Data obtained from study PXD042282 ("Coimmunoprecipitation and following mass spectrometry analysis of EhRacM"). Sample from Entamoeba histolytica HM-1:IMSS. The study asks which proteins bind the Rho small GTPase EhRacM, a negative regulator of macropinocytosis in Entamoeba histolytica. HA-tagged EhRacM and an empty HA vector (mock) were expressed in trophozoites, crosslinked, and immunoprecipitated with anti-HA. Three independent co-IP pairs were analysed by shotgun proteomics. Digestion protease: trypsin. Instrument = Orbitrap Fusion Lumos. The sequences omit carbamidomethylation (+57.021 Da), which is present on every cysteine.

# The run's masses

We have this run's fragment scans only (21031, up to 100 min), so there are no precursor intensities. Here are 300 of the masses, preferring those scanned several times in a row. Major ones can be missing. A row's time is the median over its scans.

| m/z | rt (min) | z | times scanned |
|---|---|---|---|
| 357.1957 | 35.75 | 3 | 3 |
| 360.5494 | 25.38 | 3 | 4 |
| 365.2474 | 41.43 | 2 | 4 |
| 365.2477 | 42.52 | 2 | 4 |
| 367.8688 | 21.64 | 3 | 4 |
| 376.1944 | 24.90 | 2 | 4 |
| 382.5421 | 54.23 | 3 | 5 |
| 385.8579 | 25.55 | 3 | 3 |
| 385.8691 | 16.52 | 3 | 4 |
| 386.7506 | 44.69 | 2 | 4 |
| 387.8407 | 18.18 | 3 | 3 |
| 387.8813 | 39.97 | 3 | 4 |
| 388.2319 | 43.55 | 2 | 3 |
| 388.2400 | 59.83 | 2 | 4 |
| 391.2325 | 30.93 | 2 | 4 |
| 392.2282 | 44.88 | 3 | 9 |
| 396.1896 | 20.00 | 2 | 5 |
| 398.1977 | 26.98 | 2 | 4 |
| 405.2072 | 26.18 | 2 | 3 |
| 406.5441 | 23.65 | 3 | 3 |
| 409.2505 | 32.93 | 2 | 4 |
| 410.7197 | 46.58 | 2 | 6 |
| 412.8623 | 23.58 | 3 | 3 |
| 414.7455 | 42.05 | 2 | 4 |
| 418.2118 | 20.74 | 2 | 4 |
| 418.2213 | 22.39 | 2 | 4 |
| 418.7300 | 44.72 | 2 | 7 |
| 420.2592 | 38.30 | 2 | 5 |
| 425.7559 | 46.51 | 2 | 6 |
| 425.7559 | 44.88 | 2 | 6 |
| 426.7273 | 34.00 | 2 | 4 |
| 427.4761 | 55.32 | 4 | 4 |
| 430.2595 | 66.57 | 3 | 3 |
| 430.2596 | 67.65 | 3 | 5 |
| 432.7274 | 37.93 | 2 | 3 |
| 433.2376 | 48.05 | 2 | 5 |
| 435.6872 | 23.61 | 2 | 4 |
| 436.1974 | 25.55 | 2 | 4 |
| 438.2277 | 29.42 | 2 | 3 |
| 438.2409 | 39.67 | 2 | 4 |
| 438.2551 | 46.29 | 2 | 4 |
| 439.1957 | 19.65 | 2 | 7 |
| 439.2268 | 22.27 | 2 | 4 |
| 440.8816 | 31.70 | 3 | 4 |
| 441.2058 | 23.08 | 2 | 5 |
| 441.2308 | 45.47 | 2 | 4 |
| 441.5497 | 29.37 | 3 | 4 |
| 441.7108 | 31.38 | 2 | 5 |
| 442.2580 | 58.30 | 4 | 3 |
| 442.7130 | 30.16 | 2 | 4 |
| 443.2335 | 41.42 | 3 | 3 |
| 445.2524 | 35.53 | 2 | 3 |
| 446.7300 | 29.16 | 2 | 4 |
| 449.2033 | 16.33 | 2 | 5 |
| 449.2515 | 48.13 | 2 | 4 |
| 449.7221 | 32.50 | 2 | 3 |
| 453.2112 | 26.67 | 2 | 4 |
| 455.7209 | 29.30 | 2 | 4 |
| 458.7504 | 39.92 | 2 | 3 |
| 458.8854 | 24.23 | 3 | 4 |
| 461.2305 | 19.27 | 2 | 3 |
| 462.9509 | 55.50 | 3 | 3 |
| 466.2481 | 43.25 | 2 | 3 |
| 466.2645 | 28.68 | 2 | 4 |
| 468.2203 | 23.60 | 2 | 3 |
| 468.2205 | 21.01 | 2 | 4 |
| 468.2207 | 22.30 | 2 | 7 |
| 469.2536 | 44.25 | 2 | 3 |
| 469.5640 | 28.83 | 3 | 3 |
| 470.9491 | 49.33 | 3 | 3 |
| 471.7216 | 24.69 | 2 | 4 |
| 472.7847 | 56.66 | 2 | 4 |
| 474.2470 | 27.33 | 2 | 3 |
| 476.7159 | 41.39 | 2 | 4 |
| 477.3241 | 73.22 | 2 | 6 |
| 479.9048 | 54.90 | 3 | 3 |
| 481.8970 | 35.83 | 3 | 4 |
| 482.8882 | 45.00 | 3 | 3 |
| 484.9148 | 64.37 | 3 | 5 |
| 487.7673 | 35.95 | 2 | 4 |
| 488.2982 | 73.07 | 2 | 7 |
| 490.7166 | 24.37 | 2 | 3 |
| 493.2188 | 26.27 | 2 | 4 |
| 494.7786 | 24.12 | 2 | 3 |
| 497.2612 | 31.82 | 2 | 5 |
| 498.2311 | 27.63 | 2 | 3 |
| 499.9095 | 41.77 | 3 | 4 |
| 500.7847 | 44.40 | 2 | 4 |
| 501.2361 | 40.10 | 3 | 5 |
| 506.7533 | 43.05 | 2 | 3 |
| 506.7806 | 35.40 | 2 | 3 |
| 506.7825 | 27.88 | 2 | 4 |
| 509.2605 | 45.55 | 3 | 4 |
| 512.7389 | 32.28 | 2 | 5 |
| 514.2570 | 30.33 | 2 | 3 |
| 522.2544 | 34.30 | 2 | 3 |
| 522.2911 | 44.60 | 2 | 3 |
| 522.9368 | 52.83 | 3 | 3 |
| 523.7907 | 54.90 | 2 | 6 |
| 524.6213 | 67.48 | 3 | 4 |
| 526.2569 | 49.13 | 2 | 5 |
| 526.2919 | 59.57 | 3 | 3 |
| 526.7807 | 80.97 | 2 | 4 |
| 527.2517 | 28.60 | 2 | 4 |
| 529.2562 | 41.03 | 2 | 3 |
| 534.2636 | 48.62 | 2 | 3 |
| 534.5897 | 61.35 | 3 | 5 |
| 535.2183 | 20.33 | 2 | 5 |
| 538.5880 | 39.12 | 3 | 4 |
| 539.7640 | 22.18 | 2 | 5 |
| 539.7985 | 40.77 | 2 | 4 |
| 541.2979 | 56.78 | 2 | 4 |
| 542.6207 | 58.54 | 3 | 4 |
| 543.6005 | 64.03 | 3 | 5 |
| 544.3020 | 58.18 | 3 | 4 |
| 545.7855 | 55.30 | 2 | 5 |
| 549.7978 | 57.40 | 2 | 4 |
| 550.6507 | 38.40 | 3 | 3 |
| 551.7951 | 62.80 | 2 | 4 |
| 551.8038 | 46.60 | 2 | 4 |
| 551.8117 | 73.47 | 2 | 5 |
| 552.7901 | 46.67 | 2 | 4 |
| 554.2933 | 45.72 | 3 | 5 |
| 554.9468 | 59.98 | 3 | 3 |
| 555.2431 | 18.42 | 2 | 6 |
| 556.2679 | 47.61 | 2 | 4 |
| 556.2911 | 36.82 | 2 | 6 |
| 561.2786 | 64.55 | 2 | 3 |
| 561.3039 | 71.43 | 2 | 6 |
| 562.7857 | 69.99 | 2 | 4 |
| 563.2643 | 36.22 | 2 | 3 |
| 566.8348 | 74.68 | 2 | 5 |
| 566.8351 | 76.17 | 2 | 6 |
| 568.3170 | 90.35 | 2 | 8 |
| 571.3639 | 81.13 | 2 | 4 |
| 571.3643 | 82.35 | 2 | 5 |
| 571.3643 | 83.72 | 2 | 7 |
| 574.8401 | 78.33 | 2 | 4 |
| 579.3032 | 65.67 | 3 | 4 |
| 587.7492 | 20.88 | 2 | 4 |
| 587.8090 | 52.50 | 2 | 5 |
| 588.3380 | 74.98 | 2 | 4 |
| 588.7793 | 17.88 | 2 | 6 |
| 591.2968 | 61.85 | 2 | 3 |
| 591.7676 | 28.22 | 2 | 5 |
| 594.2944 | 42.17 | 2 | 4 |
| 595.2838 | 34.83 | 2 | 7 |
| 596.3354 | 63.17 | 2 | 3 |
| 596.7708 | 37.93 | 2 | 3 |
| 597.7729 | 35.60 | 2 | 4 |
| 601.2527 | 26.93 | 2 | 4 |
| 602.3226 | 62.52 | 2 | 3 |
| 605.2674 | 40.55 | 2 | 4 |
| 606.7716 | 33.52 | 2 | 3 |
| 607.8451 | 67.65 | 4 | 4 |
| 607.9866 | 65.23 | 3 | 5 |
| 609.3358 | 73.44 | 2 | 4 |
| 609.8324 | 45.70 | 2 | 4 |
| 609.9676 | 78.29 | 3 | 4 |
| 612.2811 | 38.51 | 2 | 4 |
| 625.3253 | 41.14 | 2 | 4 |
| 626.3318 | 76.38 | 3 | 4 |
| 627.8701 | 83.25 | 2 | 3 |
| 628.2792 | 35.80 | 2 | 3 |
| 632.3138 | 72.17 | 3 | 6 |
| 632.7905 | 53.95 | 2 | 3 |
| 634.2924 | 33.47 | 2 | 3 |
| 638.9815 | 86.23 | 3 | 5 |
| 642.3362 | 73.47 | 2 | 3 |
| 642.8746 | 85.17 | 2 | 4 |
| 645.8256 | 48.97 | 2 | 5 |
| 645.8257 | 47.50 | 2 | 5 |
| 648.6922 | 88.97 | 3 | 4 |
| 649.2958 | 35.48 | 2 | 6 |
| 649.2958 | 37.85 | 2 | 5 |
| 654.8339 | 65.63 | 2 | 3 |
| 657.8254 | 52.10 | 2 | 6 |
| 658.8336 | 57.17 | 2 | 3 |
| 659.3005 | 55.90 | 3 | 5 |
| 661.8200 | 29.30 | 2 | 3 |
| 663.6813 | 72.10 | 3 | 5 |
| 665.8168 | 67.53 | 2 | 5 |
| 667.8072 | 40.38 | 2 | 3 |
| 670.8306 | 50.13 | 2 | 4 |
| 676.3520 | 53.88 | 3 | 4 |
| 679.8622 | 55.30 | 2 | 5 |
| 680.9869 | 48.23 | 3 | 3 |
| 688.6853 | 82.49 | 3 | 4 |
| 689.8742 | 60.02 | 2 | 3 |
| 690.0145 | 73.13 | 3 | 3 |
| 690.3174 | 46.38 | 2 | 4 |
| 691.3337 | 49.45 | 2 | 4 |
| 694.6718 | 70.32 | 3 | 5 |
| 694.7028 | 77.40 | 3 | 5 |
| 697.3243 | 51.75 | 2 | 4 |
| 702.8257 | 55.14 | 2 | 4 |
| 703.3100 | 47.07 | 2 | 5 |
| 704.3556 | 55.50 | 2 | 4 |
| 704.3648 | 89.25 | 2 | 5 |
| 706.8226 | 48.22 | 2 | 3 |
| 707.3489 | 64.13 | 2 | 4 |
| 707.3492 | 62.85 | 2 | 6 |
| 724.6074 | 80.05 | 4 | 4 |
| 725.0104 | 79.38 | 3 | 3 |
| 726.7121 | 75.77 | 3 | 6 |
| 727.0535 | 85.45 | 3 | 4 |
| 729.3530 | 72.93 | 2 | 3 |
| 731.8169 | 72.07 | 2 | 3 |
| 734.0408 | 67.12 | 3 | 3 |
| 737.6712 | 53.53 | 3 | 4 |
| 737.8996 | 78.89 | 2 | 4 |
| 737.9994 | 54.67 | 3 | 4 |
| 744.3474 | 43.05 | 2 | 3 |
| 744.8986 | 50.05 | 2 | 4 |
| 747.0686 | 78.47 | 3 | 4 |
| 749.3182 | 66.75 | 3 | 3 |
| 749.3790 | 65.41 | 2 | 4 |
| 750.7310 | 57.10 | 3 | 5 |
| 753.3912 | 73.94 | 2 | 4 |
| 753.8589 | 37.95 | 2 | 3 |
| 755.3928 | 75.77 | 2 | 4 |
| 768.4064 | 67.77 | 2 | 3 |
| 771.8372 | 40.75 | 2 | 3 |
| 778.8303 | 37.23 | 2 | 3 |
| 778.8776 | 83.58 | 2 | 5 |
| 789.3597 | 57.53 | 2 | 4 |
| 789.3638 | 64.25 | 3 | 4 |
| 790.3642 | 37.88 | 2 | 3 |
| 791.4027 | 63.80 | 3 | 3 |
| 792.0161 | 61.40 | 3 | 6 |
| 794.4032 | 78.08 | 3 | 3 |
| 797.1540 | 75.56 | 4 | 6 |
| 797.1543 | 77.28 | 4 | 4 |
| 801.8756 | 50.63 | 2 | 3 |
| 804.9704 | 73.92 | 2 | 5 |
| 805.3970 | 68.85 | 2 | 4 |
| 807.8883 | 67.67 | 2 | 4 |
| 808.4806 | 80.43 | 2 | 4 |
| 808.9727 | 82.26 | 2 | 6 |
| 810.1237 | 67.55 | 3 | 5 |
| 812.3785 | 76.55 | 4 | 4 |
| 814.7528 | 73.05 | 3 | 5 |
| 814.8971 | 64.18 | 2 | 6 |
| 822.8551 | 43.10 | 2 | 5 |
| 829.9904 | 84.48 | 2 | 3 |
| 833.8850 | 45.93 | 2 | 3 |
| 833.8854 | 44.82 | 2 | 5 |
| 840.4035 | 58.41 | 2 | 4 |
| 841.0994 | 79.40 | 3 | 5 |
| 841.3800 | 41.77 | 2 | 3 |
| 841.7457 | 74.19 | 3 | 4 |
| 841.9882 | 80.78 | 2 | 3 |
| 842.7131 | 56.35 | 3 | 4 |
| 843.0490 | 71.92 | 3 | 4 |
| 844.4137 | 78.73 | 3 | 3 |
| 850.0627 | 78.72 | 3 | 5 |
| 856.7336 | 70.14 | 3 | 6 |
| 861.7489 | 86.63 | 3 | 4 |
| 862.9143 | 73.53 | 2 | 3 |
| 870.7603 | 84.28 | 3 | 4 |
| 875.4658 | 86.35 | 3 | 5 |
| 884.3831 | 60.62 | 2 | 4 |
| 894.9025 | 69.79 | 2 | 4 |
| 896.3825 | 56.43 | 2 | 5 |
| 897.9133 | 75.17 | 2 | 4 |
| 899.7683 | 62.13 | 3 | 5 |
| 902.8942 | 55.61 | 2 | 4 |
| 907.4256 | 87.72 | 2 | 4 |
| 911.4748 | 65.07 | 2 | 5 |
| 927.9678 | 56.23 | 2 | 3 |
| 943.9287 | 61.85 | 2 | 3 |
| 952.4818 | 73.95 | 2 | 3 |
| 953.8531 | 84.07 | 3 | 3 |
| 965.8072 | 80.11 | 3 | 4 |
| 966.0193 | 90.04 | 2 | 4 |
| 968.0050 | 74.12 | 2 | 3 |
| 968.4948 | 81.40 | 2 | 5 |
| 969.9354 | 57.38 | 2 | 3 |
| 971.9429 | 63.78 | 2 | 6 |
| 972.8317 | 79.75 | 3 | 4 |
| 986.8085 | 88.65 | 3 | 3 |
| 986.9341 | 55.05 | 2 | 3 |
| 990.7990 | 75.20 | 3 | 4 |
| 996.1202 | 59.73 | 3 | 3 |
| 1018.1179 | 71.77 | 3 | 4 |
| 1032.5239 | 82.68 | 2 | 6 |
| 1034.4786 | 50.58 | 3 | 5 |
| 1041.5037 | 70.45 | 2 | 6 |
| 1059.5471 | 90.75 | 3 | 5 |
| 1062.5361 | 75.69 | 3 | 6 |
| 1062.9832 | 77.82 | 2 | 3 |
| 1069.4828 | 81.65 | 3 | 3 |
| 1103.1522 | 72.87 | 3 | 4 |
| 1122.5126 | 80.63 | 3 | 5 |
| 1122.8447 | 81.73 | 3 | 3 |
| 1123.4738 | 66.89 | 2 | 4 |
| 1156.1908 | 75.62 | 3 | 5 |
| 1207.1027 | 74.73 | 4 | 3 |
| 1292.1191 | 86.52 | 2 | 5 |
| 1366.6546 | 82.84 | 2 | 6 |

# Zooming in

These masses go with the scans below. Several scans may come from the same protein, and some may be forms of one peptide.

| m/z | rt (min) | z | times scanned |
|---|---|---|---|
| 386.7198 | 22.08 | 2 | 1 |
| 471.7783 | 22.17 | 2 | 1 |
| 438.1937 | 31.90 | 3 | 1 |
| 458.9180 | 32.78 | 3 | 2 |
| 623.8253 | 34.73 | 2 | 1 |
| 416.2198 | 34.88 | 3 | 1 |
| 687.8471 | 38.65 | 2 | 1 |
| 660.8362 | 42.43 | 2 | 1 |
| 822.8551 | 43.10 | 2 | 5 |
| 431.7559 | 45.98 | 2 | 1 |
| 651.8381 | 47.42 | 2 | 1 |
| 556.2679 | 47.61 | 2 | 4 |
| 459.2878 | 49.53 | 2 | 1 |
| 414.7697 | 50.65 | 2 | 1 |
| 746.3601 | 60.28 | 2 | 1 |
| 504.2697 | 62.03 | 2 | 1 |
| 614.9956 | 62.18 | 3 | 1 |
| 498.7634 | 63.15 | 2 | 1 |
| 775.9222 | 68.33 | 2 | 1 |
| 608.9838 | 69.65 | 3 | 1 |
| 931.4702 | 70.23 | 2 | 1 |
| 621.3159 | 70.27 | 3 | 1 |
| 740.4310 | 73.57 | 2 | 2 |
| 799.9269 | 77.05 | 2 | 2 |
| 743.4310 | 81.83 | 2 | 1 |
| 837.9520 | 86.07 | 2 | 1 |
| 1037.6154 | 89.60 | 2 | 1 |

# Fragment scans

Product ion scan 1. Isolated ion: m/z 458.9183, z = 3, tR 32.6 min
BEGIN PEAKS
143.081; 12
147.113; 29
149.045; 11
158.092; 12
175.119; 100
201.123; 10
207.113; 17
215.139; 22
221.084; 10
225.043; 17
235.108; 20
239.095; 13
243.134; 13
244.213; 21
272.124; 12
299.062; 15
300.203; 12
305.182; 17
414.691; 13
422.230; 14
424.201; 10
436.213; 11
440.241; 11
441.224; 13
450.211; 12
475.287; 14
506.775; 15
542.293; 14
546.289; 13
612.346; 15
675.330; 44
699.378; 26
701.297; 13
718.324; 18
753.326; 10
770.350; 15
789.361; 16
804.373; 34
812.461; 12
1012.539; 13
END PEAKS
Interpreted peaks:
ion	m/z
y1	147.113
y2-NH3	201.123
AAE internal	272.124
y3	305.182
y5	475.287
y10++	506.775
y11++	542.293
y6	612.346
y7	699.378
y8	812.461
y10	1012.539
Assignment: KYAAEISHAVSAK - 99%
Source protein: 60S ribosomal protein L32, putative (EHI_188940, C4M2W1)

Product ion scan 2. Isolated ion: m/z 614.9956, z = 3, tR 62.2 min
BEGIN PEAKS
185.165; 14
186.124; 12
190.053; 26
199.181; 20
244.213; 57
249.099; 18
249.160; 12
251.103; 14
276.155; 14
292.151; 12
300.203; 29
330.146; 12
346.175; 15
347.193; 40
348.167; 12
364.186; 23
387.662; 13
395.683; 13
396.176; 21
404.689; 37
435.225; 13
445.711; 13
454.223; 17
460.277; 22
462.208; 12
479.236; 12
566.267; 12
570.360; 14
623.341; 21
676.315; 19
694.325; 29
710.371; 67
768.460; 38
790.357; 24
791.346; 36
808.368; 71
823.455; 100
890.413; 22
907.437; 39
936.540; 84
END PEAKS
Interpreted peaks:
ion	m/z
b2-NH3	249.099
SY internal	251.103
y2	276.155
ISY-H2O internal	346.175
y3	347.193
b3-NH3	348.167
ISY internal	364.186
b7-H2O++	395.683
b7-NH3++	396.176
b7++	404.689
SYIA internal	435.225
b8-NH3++	445.711
b8++	454.223
y4	460.277
b4-NH3	462.208
b4	479.236
b5	566.267
y5	623.341
b6-H2O	676.315
b6	694.325
y6	710.371
b7-H2O	790.357
b7-NH3	791.346
b7	808.368
y7	823.455
b8-NH3	890.413
b8	907.437
y8	936.540
Assignment: QHVNSQNVIISYIAEK - 99%
Source protein: Ral GTPase-activating protein subunit alpha/beta N-terminal domain-containing protein (EHI_170170, C4M1D9)

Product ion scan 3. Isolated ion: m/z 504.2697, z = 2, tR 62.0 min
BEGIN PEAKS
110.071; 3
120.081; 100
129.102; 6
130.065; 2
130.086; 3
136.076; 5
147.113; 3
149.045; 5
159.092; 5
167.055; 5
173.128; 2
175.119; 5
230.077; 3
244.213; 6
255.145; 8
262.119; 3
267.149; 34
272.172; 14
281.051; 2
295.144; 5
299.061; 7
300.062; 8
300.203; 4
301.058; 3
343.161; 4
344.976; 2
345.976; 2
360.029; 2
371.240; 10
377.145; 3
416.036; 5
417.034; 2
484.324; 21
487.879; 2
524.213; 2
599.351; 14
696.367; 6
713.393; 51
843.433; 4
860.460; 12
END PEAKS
Interpreted peaks:
ion	m/z
imm(F)	120.081
y1	175.119
ND internal	230.077
y2-NH3	255.145
FN internal	262.119
a2	267.149
y2	272.172
b2	295.144
NDI internal	343.161
y3	371.240
FND internal	377.145
y4	484.324
b4	524.213
y5	599.351
y6-NH3	696.367
y6	713.393
y7-NH3	843.433
y7	860.460
Assignment: FFNDIVPR - 99%
Source protein: Ral GTPase-activating protein subunit alpha/beta N-terminal domain-containing protein (EHI_170170, C4M1D9)

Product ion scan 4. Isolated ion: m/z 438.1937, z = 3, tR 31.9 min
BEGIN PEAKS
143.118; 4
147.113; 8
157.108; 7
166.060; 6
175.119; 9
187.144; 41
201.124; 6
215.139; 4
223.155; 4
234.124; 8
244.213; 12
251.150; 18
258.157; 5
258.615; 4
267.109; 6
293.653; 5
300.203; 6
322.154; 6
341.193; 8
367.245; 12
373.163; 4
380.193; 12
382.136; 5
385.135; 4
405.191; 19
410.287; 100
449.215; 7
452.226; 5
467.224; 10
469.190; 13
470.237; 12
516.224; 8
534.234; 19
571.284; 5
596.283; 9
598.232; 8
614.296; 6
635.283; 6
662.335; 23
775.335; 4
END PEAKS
Interpreted peaks:
ion	m/z
y1-H2O	157.108
y1	175.119
a2	223.155
b2	251.150
y2-CH4SO	258.157
y2	322.154
b3	380.193
y3-CH4SO	405.191
b4-H2O	449.215
b4	467.224
y3	469.190
y4-CH4SO	534.234
b5-H2O	596.283
y4	598.232
b5	614.296
y5-CH4SO	635.283
Assignment: LHESFTEM[+15.9949]M[+15.9949]R - 99%
Source protein: Ral GTPase-activating protein subunit alpha/beta N-terminal domain-containing protein (EHI_170170, C4M1D9)

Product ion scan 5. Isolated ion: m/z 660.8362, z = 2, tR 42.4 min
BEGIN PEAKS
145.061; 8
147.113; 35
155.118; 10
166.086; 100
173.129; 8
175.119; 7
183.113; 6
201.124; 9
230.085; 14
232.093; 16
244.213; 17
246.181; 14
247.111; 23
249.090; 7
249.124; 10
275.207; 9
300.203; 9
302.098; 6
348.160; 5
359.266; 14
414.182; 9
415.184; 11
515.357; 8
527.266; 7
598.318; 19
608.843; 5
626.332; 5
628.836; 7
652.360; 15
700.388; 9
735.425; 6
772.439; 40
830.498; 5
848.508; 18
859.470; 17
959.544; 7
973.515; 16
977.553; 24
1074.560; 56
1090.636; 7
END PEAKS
Interpreted peaks:
ion	m/z
y1	147.113
b2-CH4SO	183.113
y2	246.181
b2	247.111
b3	348.160
y3	359.266
PCGV internal	414.182
y5	515.357
PCGVL internal	527.266
PCGVLV internal	626.332
precursor-CH4SO++	628.836
y7	772.439
y8	859.470
y9	973.515
y10	1074.560
Assignment: VM[+15.9949]TNSPCGVLVK - 99%
Source protein: Ral GTPase-activating protein subunit alpha/beta N-terminal domain-containing protein (EHI_170170, C4M1D9)

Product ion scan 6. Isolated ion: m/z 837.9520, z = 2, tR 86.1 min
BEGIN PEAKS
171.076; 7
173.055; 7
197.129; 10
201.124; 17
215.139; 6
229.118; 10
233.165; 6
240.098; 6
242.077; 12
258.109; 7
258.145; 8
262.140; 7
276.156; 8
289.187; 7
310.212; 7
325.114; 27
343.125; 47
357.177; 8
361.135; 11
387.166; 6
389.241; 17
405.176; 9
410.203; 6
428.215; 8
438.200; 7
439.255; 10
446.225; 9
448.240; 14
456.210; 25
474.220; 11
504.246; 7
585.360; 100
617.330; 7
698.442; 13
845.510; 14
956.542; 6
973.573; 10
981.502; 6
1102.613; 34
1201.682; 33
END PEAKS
Interpreted peaks:
ion	m/z
b2	173.055
PV internal	197.129
VE-CO internal	201.124
TI internal	215.139
VE internal	229.118
EQ-H2O internal	240.098
b3-H2O	242.077
EQ internal	258.109
y2-H2O	258.145
y2	276.156
IPV internal	310.212
b4-H2O	343.125
VEQ internal	357.177
b4	361.135
EQF-H2O internal	387.166
y3	389.241
EQF internal	405.176
PVLE internal	439.255
a5	446.225
b5-H2O	456.210
b5	474.220
VEQF internal	504.246
y5	585.360
y6	698.442
y7	845.510
y8-NH3	956.542
y8	973.573
y9	1102.613
y10	1201.682
Assignment: DGSTIVEQFIPVLEK - 99%
Source protein: Ral GTPase-activating protein subunit alpha/beta N-terminal domain-containing protein (EHI_170170, C4M1D9)

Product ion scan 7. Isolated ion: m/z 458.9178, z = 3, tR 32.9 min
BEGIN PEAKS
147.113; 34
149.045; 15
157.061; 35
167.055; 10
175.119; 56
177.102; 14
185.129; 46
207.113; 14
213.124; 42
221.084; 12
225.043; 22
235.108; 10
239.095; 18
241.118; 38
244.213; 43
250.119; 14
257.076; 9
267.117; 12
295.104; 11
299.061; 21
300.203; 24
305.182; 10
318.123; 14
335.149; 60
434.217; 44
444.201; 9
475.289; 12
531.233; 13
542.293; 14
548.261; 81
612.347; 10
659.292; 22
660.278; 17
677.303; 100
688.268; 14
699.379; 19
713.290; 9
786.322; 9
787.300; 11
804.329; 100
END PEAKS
Same precursor as scan 1 and at about the same time. Recurring here: that scan's y1, y3, y5, y6, y7 and y11++.
Interpreted peaks:
ion	m/z
y1	147.113
y3	305.182
y5	475.289
y11++	542.293
y6	612.347
y7	699.379
Assignment: KYAAEISHAVSAK - 90%
Source protein: 60S ribosomal protein L32, putative (EHI_188940, C4M2W1)

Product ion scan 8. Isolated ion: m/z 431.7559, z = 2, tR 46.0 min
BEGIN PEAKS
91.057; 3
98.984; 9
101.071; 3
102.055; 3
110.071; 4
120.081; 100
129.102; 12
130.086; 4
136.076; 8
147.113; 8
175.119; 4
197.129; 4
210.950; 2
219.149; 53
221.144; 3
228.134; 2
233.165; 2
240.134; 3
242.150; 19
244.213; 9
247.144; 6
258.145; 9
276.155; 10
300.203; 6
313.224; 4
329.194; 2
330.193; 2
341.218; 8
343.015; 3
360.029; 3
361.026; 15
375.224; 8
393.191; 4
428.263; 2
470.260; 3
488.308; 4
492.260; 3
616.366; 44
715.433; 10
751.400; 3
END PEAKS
Interpreted peaks:
ion	m/z
imm(E)	102.055
imm(F)	120.081
y1-H2O	129.102
y1-NH3	130.086
y1	147.113
a2	219.149
VGA internal	228.134
GAL internal	242.150
b2	247.144
y2-H2O	258.145
y2	276.155
VGAL internal	341.218
y3	375.224
y4	488.308
y6	616.366
y7	715.433
Assignment: FVGALVEK - 99%
Source protein: Ral GTPase-activating protein subunit alpha/beta N-terminal domain-containing protein (EHI_170170, C4M1D9)

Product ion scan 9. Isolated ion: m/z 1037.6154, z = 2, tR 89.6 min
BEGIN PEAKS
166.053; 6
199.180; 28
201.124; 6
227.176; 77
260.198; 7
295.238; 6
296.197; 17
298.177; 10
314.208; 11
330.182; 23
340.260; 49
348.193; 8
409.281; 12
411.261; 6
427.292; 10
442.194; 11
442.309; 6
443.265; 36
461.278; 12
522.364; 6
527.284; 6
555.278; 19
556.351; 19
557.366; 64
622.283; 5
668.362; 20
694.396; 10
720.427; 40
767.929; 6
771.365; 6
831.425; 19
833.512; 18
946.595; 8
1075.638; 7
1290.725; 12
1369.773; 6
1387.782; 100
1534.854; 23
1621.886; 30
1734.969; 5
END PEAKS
Interpreted peaks:
ion	m/z
a2	199.180
LS internal	201.124
b2	227.176
y2	260.198
LLS-H2O internal	296.197
PSI internal	298.177
LLS internal	314.208
LSF-H2O internal	330.182
b3	340.260
LSF internal	348.193
PSII internal	411.261
LLLS internal	427.292
PSQE internal	442.194
LLSF internal	461.278
b5-H2O	522.364
PSQEI internal	555.278
y5	557.366
PSQEII internal	668.362
y12++	694.396
y6	720.427
y13++	767.929
y7	833.512
y8	946.595
y9	1075.638
y11	1290.725
y12-H2O	1369.773
y12	1387.782
y13	1534.854
y14	1621.886
y15	1734.969
Assignment: LLLLSFPSQEIIYPSIIK - 99%
Source protein: Ral GTPase-activating protein subunit alpha/beta N-terminal domain-containing protein (EHI_170170, C4M1D9)

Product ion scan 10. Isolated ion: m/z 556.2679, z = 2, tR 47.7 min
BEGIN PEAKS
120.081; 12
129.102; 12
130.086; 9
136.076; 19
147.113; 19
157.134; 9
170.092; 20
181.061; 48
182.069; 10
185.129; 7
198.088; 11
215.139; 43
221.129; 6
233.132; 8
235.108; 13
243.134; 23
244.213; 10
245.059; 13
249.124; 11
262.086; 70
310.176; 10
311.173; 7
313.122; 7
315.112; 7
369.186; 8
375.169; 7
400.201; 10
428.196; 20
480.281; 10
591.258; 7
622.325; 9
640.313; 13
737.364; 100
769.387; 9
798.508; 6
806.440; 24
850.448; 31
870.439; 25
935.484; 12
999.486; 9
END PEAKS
Interpreted peaks:
ion	m/z
y1-H2O	129.102
y1-NH3	130.086
imm(Y)	136.076
y1	147.113
b2-CH4SO	198.088
b2-NH3	245.059
b2	262.086
y2	310.176
b3-CH4SO	311.173
PCG internal	315.112
y6++	369.186
b3	375.169
LPCG internal	428.196
y4	480.281
PCGLY internal	591.258
y5	640.313
y6	737.364
y7	850.448
Assignment: NM[+15.9949]LPCGLYK - 99%
Source protein: 60S ribosomal protein L32, putative (EHI_188940, C4M2W1)

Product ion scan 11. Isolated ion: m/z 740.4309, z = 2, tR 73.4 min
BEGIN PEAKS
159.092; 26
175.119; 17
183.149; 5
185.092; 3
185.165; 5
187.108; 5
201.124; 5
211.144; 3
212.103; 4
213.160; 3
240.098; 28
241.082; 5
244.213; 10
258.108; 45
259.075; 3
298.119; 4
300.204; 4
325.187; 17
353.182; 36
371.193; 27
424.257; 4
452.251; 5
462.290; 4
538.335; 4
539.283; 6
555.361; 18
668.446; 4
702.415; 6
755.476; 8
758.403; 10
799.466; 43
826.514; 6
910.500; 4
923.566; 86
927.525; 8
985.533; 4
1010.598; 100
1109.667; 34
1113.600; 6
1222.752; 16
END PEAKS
Interpreted peaks:
ion	m/z
y1	175.119
LP-CO internal	183.149
SP internal	185.092
LV-CO internal	185.165
VS internal	187.108
SL internal	201.124
LP internal	211.144
LV internal	213.160
b2-H2O	240.098
b2-NH3	241.082
b2	258.108
b3-H2O	353.182
b3	371.193
b4-H2O	452.251
y9++	462.290
y5-NH3	538.335
b5-H2O	539.283
y5	555.361
y6	668.446
y7	755.476
y8	826.514
y9	923.566
y10	1010.598
y11	1109.667
y12	1222.752
Assignment: EQLVSPASLPGLIR - 99%
Source protein: Ral GTPase-activating protein subunit alpha/beta N-terminal domain-containing protein (EHI_170170, C4M1D9)
Likely also present: EM[+15.9949]YTGM[+15.9949]SCLWQPSLVIDR (3+, m/z 740.01): y6 702.415, y7 799.466, y8 927.525, y9 1113.600

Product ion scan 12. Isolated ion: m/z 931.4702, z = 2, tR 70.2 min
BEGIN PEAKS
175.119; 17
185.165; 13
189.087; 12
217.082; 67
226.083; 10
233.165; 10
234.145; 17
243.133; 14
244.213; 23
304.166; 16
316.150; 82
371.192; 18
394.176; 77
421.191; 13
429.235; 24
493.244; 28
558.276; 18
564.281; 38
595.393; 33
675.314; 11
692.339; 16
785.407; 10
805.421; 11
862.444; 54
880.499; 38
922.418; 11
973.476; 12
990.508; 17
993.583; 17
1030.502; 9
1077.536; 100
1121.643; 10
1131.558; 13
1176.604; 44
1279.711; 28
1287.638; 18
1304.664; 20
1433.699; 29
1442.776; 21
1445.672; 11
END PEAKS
Interpreted peaks:
ion	m/z
a2	189.087
b2	217.082
y2	234.145
LE internal	243.133
b3	316.150
LEQ internal	371.192
y3	394.176
b4	429.235
y4	493.244
b5	558.276
y5	564.281
y6-NH3	675.314
y6	692.339
b7	785.407
y7	805.421
y8	862.444
y9-NH3	973.476
y9	990.508
y10	1077.536
y11	1176.604
y12-NH3	1287.638
y12	1304.664
y13	1433.699
Assignment: SEVLEQVSQGLQAVCSK - 99%
Source protein: Memo family protein (EHI_024510, C4M0J3)

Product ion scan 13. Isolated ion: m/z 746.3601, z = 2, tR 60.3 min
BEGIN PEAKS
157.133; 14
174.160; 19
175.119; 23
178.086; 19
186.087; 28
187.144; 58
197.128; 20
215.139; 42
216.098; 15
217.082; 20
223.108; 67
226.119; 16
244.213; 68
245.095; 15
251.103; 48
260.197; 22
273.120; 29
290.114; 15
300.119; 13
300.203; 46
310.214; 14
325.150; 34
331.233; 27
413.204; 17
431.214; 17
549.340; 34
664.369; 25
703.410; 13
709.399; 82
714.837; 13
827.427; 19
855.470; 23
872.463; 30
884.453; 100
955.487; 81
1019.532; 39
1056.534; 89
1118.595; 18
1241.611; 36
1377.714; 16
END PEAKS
Interpreted peaks:
ion	m/z
GQ internal	186.087
a2	223.108
b2	251.103
y2	260.197
SGQ internal	273.120
b3-H2O	290.114
y3	331.233
y5	549.340
y6	664.369
y7	827.427
y8	884.453
y9	955.487
y10	1056.534
y12	1241.611
Assignment: YSGQTAGYDFAALK - 99%
Source protein: Memo family protein (EHI_024510, C4M0J3)

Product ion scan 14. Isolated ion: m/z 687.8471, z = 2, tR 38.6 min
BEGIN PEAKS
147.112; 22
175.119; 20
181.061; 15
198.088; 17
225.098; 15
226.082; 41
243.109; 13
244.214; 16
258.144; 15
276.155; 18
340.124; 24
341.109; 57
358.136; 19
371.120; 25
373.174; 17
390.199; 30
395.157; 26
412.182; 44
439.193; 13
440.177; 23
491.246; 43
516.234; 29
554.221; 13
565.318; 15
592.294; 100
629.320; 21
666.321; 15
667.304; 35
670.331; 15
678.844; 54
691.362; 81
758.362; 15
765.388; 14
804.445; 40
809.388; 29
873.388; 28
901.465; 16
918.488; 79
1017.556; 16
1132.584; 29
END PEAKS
Interpreted peaks:
ion	m/z
y1	147.112
b2-H2O	225.098
b2-NH3	226.082
b2	243.109
y2-H2O	258.144
y2	276.155
b3-H2O	340.124
b3-NH3	341.109
b3	358.136
y3-NH3	373.174
y3	390.199
b4-H2O	439.193
b4-NH3	440.177
y4	491.246
b5-NH3	554.221
y5	592.294
b6-H2O	666.321
b6-NH3	667.304
precursor-H2O++	678.844
y6	691.362
b7-H2O	765.388
y7	804.445
y8-NH3	901.465
y8	918.488
y9	1017.556
y10	1132.584
Assignment: QNDVNLVTTNEK - 99%
Source protein: Ral GTPase-activating protein subunit alpha/beta N-terminal domain-containing protein (EHI_170170, C4M1D9)

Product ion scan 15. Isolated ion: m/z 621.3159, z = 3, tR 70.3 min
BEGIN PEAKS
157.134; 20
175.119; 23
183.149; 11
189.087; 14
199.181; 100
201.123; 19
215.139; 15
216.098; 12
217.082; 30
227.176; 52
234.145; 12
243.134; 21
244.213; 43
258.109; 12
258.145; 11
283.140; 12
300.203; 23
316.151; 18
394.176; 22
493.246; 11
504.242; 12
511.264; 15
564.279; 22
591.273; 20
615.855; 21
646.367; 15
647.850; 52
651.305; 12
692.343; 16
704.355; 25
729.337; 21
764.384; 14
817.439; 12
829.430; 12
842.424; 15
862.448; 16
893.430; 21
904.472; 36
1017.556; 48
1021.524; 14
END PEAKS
Same neutral mass as scan 12, in a different charge state and at about the same time. The peaks in common include that scan's b2, b3, y2, y3, y4, y5, y6 and y8.
Interpreted peaks:
ion	m/z
a2	189.087
b2	217.082
y2	234.145
b3	316.151
y3	394.176
y4	493.246
y5	564.279
y6	692.343
y8	862.448
Assignment: SEVLEQVSQGLQAVCSK - 99%
Source protein: Memo family protein (EHI_024510, C4M0J3)

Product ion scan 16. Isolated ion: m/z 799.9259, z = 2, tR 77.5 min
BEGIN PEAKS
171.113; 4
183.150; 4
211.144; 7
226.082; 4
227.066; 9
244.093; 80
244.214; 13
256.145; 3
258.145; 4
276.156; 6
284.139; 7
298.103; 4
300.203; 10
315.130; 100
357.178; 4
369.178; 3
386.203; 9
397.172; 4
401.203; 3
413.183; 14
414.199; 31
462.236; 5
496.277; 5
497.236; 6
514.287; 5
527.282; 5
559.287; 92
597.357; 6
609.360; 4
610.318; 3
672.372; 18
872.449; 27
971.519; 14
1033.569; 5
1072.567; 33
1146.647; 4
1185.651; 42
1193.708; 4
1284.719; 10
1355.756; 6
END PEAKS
Interpreted peaks:
ion	m/z
AV internal	171.113
LP-CO internal	183.150
LP internal	211.144
b2-H2O	226.082
b2-NH3	227.066
b2	244.093
PW-CO internal	256.145
y2-H2O	258.145
y2	276.156
PW internal	284.139
b3-NH3	298.103
b3	315.130
a4	386.203
b4-NH3	397.172
TVAE internal	401.203
PWE internal	413.183
b4	414.199
y3	462.236
b5	527.282
y4	559.287
b6-H2O	610.318
y5	672.372
y7	872.449
y8	971.519
y9	1072.567
y10	1185.651
y11	1284.719
y12	1355.756
Assignment: DQAVITVAELPWEK - 99%
Source protein: Ral GTPase-activating protein subunit alpha/beta N-terminal domain-containing protein (EHI_170170, C4M1D9)

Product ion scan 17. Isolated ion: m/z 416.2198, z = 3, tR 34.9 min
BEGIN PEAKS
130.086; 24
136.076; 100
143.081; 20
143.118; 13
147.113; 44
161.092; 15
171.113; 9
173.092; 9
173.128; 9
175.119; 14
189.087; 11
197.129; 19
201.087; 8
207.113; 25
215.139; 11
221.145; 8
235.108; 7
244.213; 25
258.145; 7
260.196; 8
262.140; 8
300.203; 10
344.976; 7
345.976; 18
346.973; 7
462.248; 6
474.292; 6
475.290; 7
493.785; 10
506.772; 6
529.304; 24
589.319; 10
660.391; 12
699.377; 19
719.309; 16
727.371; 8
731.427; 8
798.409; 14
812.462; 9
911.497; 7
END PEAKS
Against scan 7, this peptide measures about 128.09 Da lighter. Recurring here: scan 7's y1, y5 and y7.
Interpreted peaks:
ion	m/z
y1-NH3	130.086
imm(Y)	136.076
AA internal	143.081
AV-CO internal	143.118
y1	147.113
AV internal	171.113
AE-CO internal	173.092
AE internal	201.087
a2	207.113
b2	235.108
AVS internal	258.145
y9-H2O++	462.248
y5	475.290
y10++	506.772
y7	699.377
y8	812.462
Assignment: YAAEISHAVSAK - 90%
Source protein: 60S ribosomal protein L32, putative (EHI_188940, C4M2W1)

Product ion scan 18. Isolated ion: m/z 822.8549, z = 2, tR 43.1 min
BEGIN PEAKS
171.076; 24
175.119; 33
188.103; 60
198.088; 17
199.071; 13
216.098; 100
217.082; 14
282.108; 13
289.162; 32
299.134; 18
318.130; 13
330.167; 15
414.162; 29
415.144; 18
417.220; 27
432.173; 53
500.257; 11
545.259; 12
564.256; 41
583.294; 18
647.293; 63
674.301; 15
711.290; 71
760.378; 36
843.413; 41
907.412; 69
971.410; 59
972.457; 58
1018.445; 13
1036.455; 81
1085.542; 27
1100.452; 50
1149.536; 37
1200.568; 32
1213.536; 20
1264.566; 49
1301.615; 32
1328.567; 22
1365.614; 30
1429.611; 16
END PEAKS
Interpreted peaks:
ion	m/z
y1	175.119
a2	188.103
b2-H2O	198.088
b2-NH3	199.071
b2	216.098
TD internal	217.082
y2	289.162
b3-H2O	299.134
TTD internal	318.130
TDL internal	330.167
b4-H2O	414.162
b4-NH3	415.144
y3	417.220
b4	432.173
b5	545.259
b6	674.301
y5	711.290
y7-CH4SO	907.412
y7	971.410
y8-CH4SO	1036.455
y8	1100.452
y9-CH4SO	1149.536
y9	1213.536
y10-CH4SO	1264.566
y10	1328.567
y11-CH4SO	1365.614
y11	1429.611
Assignment: NTTDLEM[+15.9949]IMM[+31.9898]QNR - 40% or NTTDLEM[+15.9949]IM[+31.9898]MQNR - 35% or NTTDLEMIM[+31.9898]M[+15.9949]QNR - 10%
Source protein: 60S ribosomal protein L32, putative (EHI_188940, C4M2W1)

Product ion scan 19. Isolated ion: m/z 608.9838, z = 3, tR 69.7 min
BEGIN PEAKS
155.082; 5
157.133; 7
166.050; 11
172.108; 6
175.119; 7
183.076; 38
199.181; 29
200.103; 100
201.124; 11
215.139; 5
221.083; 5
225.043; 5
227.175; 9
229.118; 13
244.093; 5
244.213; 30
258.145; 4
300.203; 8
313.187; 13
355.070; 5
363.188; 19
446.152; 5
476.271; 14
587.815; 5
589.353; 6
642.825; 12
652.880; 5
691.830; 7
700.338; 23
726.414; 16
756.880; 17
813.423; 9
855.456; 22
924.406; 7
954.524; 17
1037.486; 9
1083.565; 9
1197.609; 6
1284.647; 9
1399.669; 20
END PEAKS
Interpreted peaks:
ion	m/z
a2	172.108
b2-NH3	183.076
II-CO internal	199.181
b2	200.103
LS internal	201.124
II internal	227.175
ID internal	229.118
NE internal	244.093
y2-H2O	258.145
b3	313.187
y3	363.188
DSNE internal	446.152
y4	476.271
y5	589.353
y11++	642.825
y12-NH3++	691.830
y12++	700.338
y6	726.414
y13++	756.880
y14++	813.423
y7	855.456
y8	954.524
y9	1083.565
y10	1197.609
y11	1284.647
y12	1399.669
Assignment: AQIIDSNEVEHILSEK - 99%
Source protein: non-specific serine/threonine protein kinase (EHI_053040, C4M3C2)

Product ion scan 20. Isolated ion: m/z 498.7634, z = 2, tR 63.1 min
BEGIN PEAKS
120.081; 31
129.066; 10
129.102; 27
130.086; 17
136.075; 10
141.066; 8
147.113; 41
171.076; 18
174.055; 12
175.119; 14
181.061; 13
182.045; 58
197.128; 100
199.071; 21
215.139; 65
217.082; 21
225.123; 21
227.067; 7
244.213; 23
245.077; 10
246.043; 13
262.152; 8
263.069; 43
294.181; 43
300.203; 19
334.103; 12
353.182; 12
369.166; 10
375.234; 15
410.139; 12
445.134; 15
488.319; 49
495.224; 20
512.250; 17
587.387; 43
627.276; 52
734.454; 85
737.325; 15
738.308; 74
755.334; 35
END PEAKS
Interpreted peaks:
ion	m/z
imm(F)	120.081
y1	175.119
b2-CH4SO	199.071
y2	262.152
b2	263.069
y3	375.234
b3	410.139
y4	488.319
y5	587.387
y6	734.454
Assignment: DM[+15.9949]FVLLSR - 99%
Source protein: Ral GTPase-activating protein subunit alpha/beta N-terminal domain-containing protein (EHI_170170, C4M1D9)

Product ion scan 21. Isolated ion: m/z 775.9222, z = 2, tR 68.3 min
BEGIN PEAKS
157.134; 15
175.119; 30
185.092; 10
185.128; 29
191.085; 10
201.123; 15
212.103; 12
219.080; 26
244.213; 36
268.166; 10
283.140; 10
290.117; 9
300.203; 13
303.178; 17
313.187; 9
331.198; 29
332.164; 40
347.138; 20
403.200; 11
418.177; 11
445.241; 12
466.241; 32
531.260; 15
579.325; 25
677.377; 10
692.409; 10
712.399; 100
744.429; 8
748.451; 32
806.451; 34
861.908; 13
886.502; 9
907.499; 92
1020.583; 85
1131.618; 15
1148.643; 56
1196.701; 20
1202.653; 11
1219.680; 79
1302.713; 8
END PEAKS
Interpreted peaks:
ion	m/z
a2	157.134
y1	175.119
b2	185.128
AM[+15.9949]-CO internal	191.085
AM[+15.9949] internal	219.080
b3-CH4SO	268.166
AM[+15.9949]A internal	290.117
y2	303.178
AQL internal	313.187
b3	332.164
M[+15.9949]AQ internal	347.138
b4	403.200
AM[+15.9949]AQ internal	418.177
y3	466.241
b5	531.260
y4	579.325
y5	692.409
y6	806.451
y7	907.499
y8	1020.583
y9-NH3	1131.618
y9	1148.643
y10-NH3	1202.653
y10	1219.680
y11-CH4SO	1302.713
Assignment: IAM[+15.9949]AQLTNLLYQR - 99%
Source protein: Ral GTPase-activating protein subunit alpha/beta N-terminal domain-containing protein (EHI_170170, C4M1D9)

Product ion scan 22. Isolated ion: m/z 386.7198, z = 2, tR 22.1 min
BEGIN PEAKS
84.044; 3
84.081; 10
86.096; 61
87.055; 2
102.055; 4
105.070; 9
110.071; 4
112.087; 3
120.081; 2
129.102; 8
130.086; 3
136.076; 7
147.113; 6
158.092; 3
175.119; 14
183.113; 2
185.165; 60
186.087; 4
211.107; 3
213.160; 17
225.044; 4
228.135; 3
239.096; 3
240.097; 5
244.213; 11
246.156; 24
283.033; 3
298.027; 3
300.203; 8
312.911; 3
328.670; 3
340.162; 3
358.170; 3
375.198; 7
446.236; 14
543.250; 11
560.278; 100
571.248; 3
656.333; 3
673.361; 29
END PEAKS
Interpreted peaks:
ion	m/z
imm(E-H2O)	84.044
imm(L/I)	86.096
imm(N)	87.055
imm(E)	102.055
imm(R-NH3)	112.087
y1-NH3	158.092
y1	175.119
a2	185.165
NA internal	186.087
b2	213.160
LN internal	228.135
y2	246.156
y6-NH3++	328.670
y3-NH3	358.170
y3	375.198
y4	446.236
y5-NH3	543.250
y5	560.278
y6-NH3	656.333
y6	673.361
Assignment: VLNAEAR - 99%
Source protein: 60S ribosomal protein L32, putative (EHI_188940, C4M2W1)

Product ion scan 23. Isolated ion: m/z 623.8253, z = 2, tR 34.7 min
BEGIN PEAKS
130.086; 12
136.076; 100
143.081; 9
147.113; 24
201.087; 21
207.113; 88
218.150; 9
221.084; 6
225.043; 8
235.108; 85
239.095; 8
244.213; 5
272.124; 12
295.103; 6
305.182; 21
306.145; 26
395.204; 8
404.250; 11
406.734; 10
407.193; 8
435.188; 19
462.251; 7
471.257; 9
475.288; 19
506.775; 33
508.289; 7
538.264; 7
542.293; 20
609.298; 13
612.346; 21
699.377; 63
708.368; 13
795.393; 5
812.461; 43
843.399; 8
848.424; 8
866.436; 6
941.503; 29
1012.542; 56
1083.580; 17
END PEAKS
Same neutral mass as scan 17, at another charge and at about the same time. The peaks in common include that scan's b2, y1, y5, y7, y8 and y10++.
Interpreted peaks:
ion	m/z
y1-NH3	130.086
imm(Y)	136.076
AA internal	143.081
y1	147.113
AE internal	201.087
a2	207.113
y2	218.150
b2	235.108
AAE internal	272.124
y3	305.182
b3	306.145
SHAV internal	395.204
y4	404.250
y8++	406.734
a4	407.193
b4	435.188
y9-H2O++	462.251
y9++	471.257
y5	475.288
y10++	506.775
y11++	542.293
y6	612.346
y7	699.377
y8	812.461
b8	843.399
y9	941.503
y10	1012.542
y11	1083.580
Assignment: YAAEISHAVSAK - 99%
Source protein: 60S ribosomal protein L32, putative (EHI_188940, C4M2W1)

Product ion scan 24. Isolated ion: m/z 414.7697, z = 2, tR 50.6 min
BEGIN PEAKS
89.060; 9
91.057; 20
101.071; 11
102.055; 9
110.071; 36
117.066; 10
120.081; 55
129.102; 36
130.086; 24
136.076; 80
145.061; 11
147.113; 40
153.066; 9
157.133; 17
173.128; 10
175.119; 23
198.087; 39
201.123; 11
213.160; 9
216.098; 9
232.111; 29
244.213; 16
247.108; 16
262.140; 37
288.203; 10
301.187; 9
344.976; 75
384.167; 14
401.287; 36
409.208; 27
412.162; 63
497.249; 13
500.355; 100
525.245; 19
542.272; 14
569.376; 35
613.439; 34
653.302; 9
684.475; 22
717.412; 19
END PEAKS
Interpreted peaks:
ion	m/z
a2	117.066
b2	145.061
y1	175.119
b3-H2O	198.087
b3	216.098
y2	288.203
y3	401.287
y4	500.355
y5	613.439
y6	684.475
Assignment: GSAIVIIR - 99%
Source protein: Ral GTPase-activating protein subunit alpha/beta N-terminal domain-containing protein (EHI_170170, C4M1D9)

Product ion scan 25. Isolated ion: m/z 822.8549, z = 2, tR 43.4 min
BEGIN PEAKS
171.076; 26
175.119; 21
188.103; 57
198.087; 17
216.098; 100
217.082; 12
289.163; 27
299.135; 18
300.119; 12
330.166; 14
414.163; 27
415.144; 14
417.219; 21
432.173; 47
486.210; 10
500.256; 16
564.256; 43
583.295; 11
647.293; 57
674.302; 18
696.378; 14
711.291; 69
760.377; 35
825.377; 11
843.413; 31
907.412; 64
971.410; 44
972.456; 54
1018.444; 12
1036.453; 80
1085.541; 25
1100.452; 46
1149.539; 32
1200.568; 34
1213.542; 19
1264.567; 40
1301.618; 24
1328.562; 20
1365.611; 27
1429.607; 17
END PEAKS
Interpreted peaks:
ion	m/z
y1	175.119
a2	188.103
b2-H2O	198.087
b2	216.098
TD internal	217.082
y2	289.163
b3-H2O	299.135
b3-NH3	300.119
TDL internal	330.166
b4-H2O	414.163
b4-NH3	415.144
y3	417.219
b4	432.173
y7++	486.210
y4-CH4SO	500.256
y4	564.256
b6	674.302
y7-CH4SO	907.412
y7	971.410
y8-CH4SO	1036.453
y8	1100.452
y9-CH4SO	1149.539
y9	1213.542
y10-CH4SO	1264.567
y10	1328.562
y11-CH4SO	1365.611
y11	1429.607
Assignment: NTTDLEM[+31.9898]IMM[+15.9949]QNR - 50% or NTTDLEMIM[+31.9898]M[+15.9949]QNR - 30%
Source protein: 60S ribosomal protein L32, putative (EHI_188940, C4M2W1)

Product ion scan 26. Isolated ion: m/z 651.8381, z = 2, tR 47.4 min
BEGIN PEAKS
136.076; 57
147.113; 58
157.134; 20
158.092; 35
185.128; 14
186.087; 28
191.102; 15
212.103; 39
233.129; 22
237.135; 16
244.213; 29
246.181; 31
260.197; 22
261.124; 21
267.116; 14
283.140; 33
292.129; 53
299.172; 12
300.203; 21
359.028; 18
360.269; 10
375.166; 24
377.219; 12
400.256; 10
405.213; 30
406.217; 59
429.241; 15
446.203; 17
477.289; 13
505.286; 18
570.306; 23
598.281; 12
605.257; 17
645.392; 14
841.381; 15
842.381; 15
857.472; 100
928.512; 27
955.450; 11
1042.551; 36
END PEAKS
Interpreted peaks:
ion	m/z
imm(Y)	136.076
y1	147.113
NA-CO internal	158.092
NA internal	186.087
PN internal	212.103
a2	233.129
y2	260.197
b2	261.124
PNA internal	283.140
b3	375.166
y8++	429.241
b4	446.203
y11++	570.306
PDGNTI internal	598.281
y6	645.392
y8	857.472
y9	928.512
y10	1042.551
Assignment: YPNAPDGNTIIK - 99%
Source protein: Ral GTPase-activating protein subunit alpha/beta N-terminal domain-containing protein (EHI_170170, C4M1D9)

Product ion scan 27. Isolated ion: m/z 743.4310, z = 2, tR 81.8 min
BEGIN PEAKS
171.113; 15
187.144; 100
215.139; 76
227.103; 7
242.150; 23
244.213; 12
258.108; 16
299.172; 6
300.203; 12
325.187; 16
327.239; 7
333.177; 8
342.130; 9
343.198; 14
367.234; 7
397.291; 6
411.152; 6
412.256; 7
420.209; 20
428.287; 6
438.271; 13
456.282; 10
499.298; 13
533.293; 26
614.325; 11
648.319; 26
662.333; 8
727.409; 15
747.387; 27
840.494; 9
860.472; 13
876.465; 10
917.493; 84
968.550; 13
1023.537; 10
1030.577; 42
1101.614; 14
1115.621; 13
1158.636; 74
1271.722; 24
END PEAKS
Interpreted peaks:
ion	m/z
IG internal	171.113
a2	187.144
b2	215.139
IGA internal	242.150
GALG internal	299.172
y3	333.177
b4-H2O	367.234
y4	420.209
a5	428.287
b5-H2O	438.271
b5	456.282
y5	533.293
y6	648.319
y7	747.387
y8	860.472
y9	917.493
y10	1030.577
y11	1101.614
y12	1158.636
y13	1271.722
Assignment: TLIGALGLVDLSGEK - 99%
Source protein: Ral GTPase-activating protein subunit alpha/beta N-terminal domain-containing protein (EHI_170170, C4M1D9)

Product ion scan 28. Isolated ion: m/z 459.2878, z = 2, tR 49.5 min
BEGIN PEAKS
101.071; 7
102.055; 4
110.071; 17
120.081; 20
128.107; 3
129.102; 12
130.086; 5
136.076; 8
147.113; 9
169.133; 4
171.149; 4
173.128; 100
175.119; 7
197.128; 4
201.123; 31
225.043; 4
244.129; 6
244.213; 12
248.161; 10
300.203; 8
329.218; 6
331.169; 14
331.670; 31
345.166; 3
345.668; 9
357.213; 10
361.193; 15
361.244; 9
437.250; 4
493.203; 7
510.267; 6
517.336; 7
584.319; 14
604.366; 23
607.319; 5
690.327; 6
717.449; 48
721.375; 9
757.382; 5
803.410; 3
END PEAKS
Interpreted peaks:
ion	m/z
y1-H2O	129.102
y1-NH3	130.086
y1	147.113
a2	173.128
b2	201.123
SGV internal	244.129
y2	248.161
VISG internal	357.213
y3	361.244
y5	517.336
y6	604.366
y7	717.449
Assignment: TVISGVLTK - 99%
Source protein: Ral GTPase-activating protein subunit alpha/beta N-terminal domain-containing protein (EHI_170170, C4M1D9)

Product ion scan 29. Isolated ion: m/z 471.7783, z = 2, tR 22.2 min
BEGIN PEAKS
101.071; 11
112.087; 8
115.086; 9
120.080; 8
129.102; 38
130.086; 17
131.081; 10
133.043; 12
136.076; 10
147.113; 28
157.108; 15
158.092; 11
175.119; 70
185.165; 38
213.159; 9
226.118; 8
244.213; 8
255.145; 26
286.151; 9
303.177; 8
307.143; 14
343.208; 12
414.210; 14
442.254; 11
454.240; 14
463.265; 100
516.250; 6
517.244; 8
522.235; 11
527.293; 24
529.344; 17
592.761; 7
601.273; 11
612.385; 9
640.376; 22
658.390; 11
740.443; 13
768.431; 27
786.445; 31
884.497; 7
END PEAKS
Interpreted peaks:
ion	m/z
imm(Q)	101.071
imm(R-NH3)	112.087
y1-H2O	157.108
y1-NH3	158.092
y1	175.119
b4-H2O++	255.145
y2-NH3	286.151
y2	303.177
b3	414.210
precursor-NH3++	463.265
b4	527.293
y4	529.344
a5	612.385
b5	640.376
y5	658.390
a6	740.443
b6	768.431
y6	786.445
Assignment: RQEIIQR - 99%
Source protein: 60S ribosomal protein L32, putative (EHI_188940, C4M2W1)

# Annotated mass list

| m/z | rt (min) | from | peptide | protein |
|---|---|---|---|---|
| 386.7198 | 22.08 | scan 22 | VLNAEAR | 60S ribosomal protein L32, putative (C4M2W1) |
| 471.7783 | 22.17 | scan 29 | RQEIIQR | 60S ribosomal protein L32, putative (C4M2W1) |
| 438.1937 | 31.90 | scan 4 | LHESFTEM[+15.9949]M[+15.9949]R | Ral GTPase-activating protein subunit alpha/beta N-terminal domain-containing protein (C4M1D9) |
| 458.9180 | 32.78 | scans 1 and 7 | KYAAEISHAVSAK | 60S ribosomal protein L32, putative (C4M2W1) |
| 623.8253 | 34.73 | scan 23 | YAAEISHAVSAK | 60S ribosomal protein L32, putative (C4M2W1) |
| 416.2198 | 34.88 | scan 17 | YAAEISHAVSAK | 60S ribosomal protein L32, putative (C4M2W1) |
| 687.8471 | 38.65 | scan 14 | QNDVNLVTTNEK | Ral GTPase-activating protein subunit alpha/beta N-terminal domain-containing protein (C4M1D9) |
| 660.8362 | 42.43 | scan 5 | VM[+15.9949]TNSPCGVLVK | Ral GTPase-activating protein subunit alpha/beta N-terminal domain-containing protein (C4M1D9) |
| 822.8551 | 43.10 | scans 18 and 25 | NTTDLEM[+31.9898]IMM[+15.9949]QNR (site uncertain) | 60S ribosomal protein L32, putative (C4M2W1) |
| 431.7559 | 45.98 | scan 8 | FVGALVEK | Ral GTPase-activating protein subunit alpha/beta N-terminal domain-containing protein (C4M1D9) |
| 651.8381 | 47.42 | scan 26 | YPNAPDGNTIIK | Ral GTPase-activating protein subunit alpha/beta N-terminal domain-containing protein (C4M1D9) |
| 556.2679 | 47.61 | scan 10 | NM[+15.9949]LPCGLYK | 60S ribosomal protein L32, putative (C4M2W1) |
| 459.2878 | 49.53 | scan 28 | TVISGVLTK | Ral GTPase-activating protein subunit alpha/beta N-terminal domain-containing protein (C4M1D9) |
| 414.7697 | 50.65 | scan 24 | GSAIVIIR | Ral GTPase-activating protein subunit alpha/beta N-terminal domain-containing protein (C4M1D9) |
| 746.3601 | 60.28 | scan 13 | YSGQTAGYDFAALK | Memo family protein (C4M0J3) |
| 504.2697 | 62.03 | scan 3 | FFNDIVPR | Ral GTPase-activating protein subunit alpha/beta N-terminal domain-containing protein (C4M1D9) |
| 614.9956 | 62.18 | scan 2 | QHVNSQNVIISYIAEK | Ral GTPase-activating protein subunit alpha/beta N-terminal domain-containing protein (C4M1D9) |
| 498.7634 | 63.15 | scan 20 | DM[+15.9949]FVLLSR | Ral GTPase-activating protein subunit alpha/beta N-terminal domain-containing protein (C4M1D9) |
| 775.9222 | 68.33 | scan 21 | IAM[+15.9949]AQLTNLLYQR | Ral GTPase-activating protein subunit alpha/beta N-terminal domain-containing protein (C4M1D9) |
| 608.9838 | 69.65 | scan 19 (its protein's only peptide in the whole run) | AQIIDSNEVEHILSEK | non-specific serine/threonine protein kinase (C4M3C2) (rests on one peptide) |
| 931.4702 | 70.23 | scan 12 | SEVLEQVSQGLQAVCSK | Memo family protein (C4M0J3) |
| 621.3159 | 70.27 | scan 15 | SEVLEQVSQGLQAVCSK | Memo family protein (C4M0J3) |
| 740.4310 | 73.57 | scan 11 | EQLVSPASLPGLIR | Ral GTPase-activating protein subunit alpha/beta N-terminal domain-containing protein (C4M1D9) |
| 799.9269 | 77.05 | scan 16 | DQAVITVAELPWEK | Ral GTPase-activating protein subunit alpha/beta N-terminal domain-containing protein (C4M1D9) |
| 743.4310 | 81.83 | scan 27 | TLIGALGLVDLSGEK | Ral GTPase-activating protein subunit alpha/beta N-terminal domain-containing protein (C4M1D9) |
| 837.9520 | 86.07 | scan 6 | DGSTIVEQFIPVLEK | Ral GTPase-activating protein subunit alpha/beta N-terminal domain-containing protein (C4M1D9) |
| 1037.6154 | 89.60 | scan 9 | LLLLSFPSQEIIYPSIIK | Ral GTPase-activating protein subunit alpha/beta N-terminal domain-containing protein (C4M1D9) |

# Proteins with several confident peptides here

- Scans 1, 7, 10, 17, 18, 22, 23, 25 and 29: 6 peptides of 60S ribosomal protein L32, putative (EHI_188940, C4M2W1). These scans cover residues 66-74, 79-104, 106-112 and 120-126 of its 134 residues.
- Scans 2, 3, 4, 5, 6, 8, 9, 11, 14, 16, 20, 21, 24, 26, 27 and 28: 16 peptides of Ral GTPase-activating protein subunit alpha/beta N-terminal domain-containing protein (EHI_170170, C4M1D9). These scans cover residues 109-121, 174-189, 248-259, 317-328, 404-421, 498-528, 533-540, 542-551, 685-706, 726-734, 800-814 and 952-977 of its 1114 residues.
- Scans 12, 13 and 15: 2 peptides of Memo family protein (EHI_024510, C4M0J3). These scans cover residues 57-70 and 167-183 of its 284 residues.